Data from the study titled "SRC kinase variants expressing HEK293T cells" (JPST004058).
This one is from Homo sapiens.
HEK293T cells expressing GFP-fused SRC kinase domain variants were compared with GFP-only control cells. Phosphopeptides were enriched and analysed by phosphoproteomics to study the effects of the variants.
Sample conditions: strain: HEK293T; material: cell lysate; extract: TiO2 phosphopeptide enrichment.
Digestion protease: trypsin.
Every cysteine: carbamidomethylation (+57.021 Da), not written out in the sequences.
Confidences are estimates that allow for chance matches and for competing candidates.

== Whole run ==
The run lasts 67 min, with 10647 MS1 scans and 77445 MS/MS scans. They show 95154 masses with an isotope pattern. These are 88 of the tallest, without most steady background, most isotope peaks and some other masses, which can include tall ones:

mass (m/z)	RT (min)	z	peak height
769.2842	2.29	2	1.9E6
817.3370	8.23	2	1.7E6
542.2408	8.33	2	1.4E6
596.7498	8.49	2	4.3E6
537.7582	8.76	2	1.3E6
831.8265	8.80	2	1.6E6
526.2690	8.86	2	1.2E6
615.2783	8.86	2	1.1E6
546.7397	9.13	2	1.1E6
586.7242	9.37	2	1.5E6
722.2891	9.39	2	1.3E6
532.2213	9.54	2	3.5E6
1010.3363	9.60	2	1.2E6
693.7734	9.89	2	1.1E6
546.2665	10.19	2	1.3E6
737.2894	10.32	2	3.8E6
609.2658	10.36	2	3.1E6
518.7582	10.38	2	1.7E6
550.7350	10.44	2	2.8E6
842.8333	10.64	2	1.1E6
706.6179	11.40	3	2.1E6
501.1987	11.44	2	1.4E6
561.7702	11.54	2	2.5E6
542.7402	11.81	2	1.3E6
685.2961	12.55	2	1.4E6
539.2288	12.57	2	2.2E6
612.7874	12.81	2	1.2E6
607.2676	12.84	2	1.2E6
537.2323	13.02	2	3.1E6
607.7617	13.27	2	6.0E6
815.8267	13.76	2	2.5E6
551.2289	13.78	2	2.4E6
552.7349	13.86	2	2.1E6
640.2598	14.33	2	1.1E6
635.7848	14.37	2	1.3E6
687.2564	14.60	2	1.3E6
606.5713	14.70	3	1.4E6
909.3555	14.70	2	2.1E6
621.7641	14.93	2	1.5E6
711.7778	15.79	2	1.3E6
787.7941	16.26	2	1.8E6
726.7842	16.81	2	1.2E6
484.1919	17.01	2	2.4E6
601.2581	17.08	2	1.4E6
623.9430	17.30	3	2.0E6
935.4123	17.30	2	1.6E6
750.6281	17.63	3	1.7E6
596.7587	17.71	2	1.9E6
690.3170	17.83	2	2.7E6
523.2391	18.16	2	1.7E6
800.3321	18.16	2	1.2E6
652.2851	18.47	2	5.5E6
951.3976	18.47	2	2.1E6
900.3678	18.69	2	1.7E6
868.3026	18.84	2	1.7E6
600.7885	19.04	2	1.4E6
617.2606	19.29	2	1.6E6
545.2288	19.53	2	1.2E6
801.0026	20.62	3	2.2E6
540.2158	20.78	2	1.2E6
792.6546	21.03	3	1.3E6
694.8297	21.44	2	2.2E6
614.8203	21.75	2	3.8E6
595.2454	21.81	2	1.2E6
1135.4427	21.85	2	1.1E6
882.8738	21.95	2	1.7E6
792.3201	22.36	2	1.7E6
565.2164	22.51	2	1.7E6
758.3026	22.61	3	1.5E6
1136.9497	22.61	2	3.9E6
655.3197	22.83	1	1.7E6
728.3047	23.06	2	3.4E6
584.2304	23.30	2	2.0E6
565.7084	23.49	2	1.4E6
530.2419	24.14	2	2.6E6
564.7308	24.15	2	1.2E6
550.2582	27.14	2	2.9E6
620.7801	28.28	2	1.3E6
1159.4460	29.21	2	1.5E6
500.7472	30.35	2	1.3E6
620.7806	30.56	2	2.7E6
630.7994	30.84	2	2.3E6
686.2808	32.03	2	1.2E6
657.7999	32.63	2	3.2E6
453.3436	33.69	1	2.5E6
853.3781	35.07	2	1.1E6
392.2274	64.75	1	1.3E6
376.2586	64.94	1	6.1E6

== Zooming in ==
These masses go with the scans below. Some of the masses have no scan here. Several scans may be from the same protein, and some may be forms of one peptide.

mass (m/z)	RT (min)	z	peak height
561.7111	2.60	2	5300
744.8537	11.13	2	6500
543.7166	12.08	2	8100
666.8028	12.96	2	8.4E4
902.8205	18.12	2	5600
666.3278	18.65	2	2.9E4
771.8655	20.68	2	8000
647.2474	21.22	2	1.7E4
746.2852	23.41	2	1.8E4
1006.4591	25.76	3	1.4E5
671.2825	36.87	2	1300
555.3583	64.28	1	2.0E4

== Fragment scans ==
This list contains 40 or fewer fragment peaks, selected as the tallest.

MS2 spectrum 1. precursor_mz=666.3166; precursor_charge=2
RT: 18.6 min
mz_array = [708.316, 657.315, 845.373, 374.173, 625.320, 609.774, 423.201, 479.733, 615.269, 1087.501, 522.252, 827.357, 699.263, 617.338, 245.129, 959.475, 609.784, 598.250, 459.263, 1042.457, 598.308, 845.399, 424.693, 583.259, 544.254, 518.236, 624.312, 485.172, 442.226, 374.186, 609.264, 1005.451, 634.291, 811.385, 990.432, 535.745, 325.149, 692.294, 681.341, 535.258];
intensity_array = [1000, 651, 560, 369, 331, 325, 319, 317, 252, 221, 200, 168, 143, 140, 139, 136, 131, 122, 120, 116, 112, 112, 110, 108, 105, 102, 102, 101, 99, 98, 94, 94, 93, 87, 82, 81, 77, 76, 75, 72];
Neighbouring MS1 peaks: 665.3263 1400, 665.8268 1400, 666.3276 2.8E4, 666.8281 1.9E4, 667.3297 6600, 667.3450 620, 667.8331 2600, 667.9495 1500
ID: LMELHGEGSSSGK
Reliability: secure
Source protein: Small ribosomal subunit protein eS1 (RPS3A, P61247)
Ions assigned: b2 (245.129), b3 (374.173), y10++ (479.733), y6 (522.252), y11-NH3++ (535.745), y11++ (544.254), y12++ (609.774), b5 (624.312), parent-H2O++ (657.315), b6 (681.341), y8 (708.316), y9-H2O (827.357), y9 (845.373), y11 (1087.501)

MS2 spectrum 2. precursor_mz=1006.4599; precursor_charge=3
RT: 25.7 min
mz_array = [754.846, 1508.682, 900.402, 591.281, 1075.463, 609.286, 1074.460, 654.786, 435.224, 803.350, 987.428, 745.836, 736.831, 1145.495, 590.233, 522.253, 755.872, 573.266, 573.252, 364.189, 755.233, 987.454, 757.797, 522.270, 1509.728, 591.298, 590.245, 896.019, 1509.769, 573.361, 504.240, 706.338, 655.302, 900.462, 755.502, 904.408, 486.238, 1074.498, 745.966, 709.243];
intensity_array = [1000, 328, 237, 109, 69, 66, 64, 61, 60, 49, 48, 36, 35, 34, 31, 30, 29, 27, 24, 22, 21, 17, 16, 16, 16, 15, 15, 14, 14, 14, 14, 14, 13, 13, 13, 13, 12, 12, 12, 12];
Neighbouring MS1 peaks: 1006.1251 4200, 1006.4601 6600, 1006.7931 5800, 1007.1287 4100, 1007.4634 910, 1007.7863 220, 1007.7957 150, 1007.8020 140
ID: no confident match

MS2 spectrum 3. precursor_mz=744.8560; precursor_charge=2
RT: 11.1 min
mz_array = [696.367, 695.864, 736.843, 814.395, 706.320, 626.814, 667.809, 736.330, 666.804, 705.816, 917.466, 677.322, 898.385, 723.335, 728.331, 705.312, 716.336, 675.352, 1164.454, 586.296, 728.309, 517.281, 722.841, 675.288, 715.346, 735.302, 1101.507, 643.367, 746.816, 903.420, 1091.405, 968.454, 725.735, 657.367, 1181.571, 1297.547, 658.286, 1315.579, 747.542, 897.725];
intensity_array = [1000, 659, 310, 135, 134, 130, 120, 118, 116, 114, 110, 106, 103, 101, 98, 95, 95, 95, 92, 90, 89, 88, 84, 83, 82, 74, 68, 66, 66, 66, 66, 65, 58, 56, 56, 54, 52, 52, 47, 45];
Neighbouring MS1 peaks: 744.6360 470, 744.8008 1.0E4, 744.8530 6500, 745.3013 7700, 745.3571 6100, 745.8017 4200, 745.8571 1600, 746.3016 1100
ID: RTAQEVETY[+79.9663]RR
Reliability: favoured
Alternative assignments: RTAQEVET[+79.9663]YRR, outside chance
Source protein: Probable ATP-dependent RNA helicase DDX5 (DDX5, P17844)
Ions assigned for the first candidate: b5 (586.296), y10-NH3++ (658.286), y10++ (666.804), y4 (675.288), parent-H3PO4++ (695.864), parent-H3PO4++ M+1 (696.367), parent-NH3++ (736.330), b7 (814.395), y6 (903.420), b10-NH3 (1297.547), y10-NH3 (1315.579)

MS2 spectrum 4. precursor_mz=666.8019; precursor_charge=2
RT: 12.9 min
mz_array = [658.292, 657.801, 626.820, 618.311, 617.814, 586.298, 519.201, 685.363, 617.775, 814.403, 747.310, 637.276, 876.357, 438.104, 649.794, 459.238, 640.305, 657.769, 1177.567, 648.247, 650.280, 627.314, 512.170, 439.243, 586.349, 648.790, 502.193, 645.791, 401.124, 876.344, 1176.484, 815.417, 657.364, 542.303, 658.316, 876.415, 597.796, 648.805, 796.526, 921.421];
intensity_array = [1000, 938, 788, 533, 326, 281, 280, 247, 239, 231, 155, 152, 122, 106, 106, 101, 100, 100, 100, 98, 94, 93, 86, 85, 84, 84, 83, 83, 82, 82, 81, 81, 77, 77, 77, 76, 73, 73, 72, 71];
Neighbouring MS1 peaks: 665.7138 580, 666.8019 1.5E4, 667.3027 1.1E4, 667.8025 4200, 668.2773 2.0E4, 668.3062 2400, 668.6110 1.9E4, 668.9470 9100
ID: RTAQEVETY[+79.9663]R
Reliability: secure
Source protein: Probable ATP-dependent RNA helicase DDX5 (DDX5, P17844)
Ions assigned: y2-NH3 (401.124), b4-H2O (439.243), y3 (519.201), b5 (586.298), parent-H3PO4++ (617.814), y4 (648.247), parent-H2O++ (657.801), parent-NH3++ (658.292), b6 (685.363), y5 (747.310), b7 (814.403), y6 (876.344), y9 (1176.484)

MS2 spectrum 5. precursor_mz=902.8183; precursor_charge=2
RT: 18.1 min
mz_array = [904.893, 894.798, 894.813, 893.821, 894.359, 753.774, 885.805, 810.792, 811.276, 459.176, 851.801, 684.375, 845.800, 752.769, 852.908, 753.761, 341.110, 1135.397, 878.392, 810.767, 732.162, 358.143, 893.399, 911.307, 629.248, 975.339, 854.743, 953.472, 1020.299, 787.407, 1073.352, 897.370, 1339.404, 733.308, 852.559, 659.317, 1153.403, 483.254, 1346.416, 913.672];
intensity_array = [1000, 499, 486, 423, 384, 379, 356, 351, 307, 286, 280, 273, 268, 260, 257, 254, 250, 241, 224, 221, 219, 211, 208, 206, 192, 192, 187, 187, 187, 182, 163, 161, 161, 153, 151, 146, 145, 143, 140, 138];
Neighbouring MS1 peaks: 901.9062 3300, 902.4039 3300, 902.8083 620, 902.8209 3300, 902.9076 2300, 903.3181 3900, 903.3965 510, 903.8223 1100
ID: NADGTICY[+79.9663]DS[+79.9663]THYK
Reliability: uncertain
Alternative assignments: NADGTICYDS[+79.9663]THY[+79.9663]K, outside chance; NADGTICY[+79.9663]DST[+79.9663]HYK, outside chance; NADGTICYDS[+79.9663]T[+79.9663]HYK, outside chance
Source protein: Aldo-keto reductase family 1 member A1 (AKR1A1, P14550), if the peptide is right
Ions assigned for the first candidate: b4-NH3 (341.110), b4 (358.143), b5 (459.176), y11++ (752.769), y13++ (845.800), parent-H2O++ (893.821), b8 (975.339), y7 (1073.352), y8-H3PO4 (1135.397)

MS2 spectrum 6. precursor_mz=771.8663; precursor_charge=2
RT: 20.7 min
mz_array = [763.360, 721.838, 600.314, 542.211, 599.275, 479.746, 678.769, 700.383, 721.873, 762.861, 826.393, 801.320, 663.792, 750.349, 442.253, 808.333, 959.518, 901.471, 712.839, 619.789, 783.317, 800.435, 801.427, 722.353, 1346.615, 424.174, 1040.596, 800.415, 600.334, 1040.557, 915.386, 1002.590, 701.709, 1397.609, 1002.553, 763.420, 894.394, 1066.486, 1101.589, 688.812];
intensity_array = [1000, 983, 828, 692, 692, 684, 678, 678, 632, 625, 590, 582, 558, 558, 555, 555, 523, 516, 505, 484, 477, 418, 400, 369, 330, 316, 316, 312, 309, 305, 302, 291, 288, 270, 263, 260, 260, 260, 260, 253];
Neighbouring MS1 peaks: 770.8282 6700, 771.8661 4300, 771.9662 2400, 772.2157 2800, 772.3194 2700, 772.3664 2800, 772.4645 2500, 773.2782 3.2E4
ID: T[+79.9663]PYVTTTVSAHSAK
Reliability: probable
Source protein: Gamma-tubulin complex component 2 (TUBGCP2, Q9BSJ2)
Ions assigned: y6 (600.314), b11++ (619.789), parent-H2O++ (762.861), parent-NH3++ (763.360), y8 (800.435), y9 (901.471), y11 (1101.589)

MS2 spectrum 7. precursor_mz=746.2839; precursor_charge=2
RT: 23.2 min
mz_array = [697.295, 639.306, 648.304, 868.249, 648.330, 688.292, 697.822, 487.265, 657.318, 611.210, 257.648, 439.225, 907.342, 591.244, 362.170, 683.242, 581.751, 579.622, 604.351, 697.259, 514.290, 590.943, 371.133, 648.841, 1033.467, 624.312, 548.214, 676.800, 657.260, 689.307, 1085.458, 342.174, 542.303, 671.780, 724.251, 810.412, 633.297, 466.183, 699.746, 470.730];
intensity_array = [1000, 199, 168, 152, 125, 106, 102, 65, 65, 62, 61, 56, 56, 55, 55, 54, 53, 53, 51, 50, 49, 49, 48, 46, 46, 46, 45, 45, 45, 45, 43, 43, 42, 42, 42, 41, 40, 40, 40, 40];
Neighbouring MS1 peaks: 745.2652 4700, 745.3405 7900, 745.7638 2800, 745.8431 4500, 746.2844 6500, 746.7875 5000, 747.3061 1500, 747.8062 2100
ID: LMELHGEGSS[+79.9663]S[+79.9663]GK
Reliability: outside chance
Alternative assignments: LMELHGEGS[+79.9663]SS[+79.9663]GK, outside chance; LMELHGEGS[+79.9663]S[+79.9663]SGK, outside chance
Source protein: Small ribosomal subunit protein eS1 (RPS3A, P61247)
Ions assigned for the first candidate: y3 (371.133), b4 (487.265), b5 (624.312), parent-H3PO4++ (697.295), y8 (868.249), y9-H3PO4 (907.342)

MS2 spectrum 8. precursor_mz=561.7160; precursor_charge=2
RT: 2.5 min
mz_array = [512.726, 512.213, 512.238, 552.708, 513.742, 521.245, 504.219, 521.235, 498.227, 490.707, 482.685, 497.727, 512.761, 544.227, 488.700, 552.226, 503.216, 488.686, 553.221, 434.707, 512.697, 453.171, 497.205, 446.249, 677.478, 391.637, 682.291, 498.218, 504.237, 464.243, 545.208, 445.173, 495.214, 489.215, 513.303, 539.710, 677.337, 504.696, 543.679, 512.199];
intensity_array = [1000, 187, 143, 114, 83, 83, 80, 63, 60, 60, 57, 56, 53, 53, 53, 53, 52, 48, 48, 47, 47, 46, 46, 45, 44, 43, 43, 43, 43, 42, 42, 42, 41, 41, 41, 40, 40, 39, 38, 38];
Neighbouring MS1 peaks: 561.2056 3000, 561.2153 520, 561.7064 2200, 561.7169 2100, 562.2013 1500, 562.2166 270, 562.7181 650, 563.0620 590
ID: SGYSS[+79.9663]DRDR
Reliability: outside chance
Alternative assignments: SGY[+79.9663]SSDRDR, outside chance; SGYS[+79.9663]SDRDR, outside chance; S[+79.9663]GYSSDRDR, outside chance
Source protein: Probable ATP-dependent RNA helicase DDX5 (DDX5, P17844), if the peptide is right
Ions assigned for the first candidate: y3 (446.249), parent-H3PO4++ (512.726), parent-H2O++ (552.708)

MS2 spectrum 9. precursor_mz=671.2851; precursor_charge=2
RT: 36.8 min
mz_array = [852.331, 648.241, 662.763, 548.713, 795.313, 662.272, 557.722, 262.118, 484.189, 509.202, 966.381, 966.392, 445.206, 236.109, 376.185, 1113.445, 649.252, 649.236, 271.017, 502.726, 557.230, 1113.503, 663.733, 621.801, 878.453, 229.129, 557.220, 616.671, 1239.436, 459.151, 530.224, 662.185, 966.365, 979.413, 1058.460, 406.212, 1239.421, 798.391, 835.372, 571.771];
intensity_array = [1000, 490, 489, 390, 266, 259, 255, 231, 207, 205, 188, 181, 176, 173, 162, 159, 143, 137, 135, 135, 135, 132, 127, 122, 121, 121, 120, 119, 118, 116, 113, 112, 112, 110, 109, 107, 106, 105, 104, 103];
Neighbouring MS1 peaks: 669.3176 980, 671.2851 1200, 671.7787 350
ID: LDFNGFY[+79.9663]TER
Reliability: probable
Source protein: Gamma-tubulin complex component 2 (TUBGCP2, Q9BSJ2)
Ions assigned: int. FN (262.118), b3 (376.185), b5-NH3 (530.224), y8-NH3++ (548.713), y8++ (557.220), y4 (648.241), parent-H2O++ (662.272), parent-NH3++ (662.763), y5 (795.313), y6 (852.331), y7 (966.365), y8 (1113.445)

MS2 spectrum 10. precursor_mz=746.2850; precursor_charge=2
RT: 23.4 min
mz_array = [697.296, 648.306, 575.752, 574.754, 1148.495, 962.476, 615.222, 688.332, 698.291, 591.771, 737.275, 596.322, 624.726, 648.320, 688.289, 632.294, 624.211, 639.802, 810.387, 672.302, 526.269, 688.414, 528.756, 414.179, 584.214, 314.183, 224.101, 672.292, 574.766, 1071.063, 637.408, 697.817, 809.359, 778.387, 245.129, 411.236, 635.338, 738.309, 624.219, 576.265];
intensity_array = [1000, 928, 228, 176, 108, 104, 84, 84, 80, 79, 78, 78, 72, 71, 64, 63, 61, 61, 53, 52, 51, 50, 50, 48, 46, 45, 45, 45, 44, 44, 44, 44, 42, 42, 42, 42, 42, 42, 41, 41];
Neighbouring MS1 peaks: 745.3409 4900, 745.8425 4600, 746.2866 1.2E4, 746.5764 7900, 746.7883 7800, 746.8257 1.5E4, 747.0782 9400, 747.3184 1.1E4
ID: LMELHGEGS[+79.9663]S[+79.9663]SGK
Reliability: outside chance
Alternative assignments: LMELHGEGS[+79.9663]SS[+79.9663]GK, outside chance; LMELHGEGSS[+79.9663]S[+79.9663]GK, outside chance
Source protein: Small ribosomal subunit protein eS1 (RPS3A, P61247), if the peptide is right
Ions assigned for the first candidate: b2 (245.129), y6-H3PO4 (584.214), y11-H2O++ (615.222), y11++ (624.219), parent-H3PO4++ (697.296), parent-H2O++ (737.275), b7 (810.387)

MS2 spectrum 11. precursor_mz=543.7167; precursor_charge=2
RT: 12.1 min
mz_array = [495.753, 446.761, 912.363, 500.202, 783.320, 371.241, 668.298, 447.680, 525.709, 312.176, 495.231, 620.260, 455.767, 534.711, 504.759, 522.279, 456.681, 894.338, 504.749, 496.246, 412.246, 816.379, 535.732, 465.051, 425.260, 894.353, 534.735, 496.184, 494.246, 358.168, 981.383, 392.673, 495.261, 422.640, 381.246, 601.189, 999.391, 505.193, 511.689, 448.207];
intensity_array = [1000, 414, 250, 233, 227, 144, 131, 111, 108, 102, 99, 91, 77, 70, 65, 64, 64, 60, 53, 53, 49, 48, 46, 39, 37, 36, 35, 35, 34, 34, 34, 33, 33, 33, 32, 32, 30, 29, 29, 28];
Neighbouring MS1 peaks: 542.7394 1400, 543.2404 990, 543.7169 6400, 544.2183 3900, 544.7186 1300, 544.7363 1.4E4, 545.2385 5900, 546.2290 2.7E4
ID: SSEDY[+79.9663]IHR
Reliability: secure
Source protein: Probable ATP-dependent RNA helicase DDX5 (DDX5, P17844)
Ions assigned: y2 (312.176), y3 (425.260), y6-H2O++ (447.680), y6++ (456.681), y7++ (500.202), parent-H2O++ (534.711), int. EDY[+79.9663]I (601.189), y4 (668.298), y5 (783.320), y6-H2O (894.353), y6 (912.363), y7-H2O (981.383), y7 (999.391)

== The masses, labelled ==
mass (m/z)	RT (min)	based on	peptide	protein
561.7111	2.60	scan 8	SGYSS[+79.9663]DRDR (only a guess)	DDX5, if the peptide is right
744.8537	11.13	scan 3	RTAQEVETY[+79.9663]RR (site uncertain)	DDX5
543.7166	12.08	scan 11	SSEDY[+79.9663]IHR	DDX5
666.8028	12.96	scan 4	RTAQEVETY[+79.9663]R	DDX5
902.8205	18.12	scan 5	NADGTICY[+79.9663]DS[+79.9663]THYK (only a guess)	AKR1A1, if the peptide is right
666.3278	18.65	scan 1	LMELHGEGSSSGK	RPS3A
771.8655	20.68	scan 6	T[+79.9663]PYVTTTVSAHSAK	TUBGCP2
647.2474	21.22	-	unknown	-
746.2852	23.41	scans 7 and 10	LMELHGEGSS[+79.9663]S[+79.9663]GK (site uncertain)	RPS3A
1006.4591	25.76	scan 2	unknown	-
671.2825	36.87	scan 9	LDFNGFY[+79.9663]TER	TUBGCP2
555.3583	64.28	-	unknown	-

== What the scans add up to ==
- Scans 3, 4 and 11: 3 peptides of Probable ATP-dependent RNA helicase DDX5 (DDX5, P17844). These scans cover residues 68-78 and 421-428 of its 614 residues. Scan 8 may belong here too.
- Scans 6 and 9: 2 peptides of Gamma-tubulin complex component 2 (TUBGCP2, Q9BSJ2). These scans cover residues 37-50 and 859-868 of its 902 residues.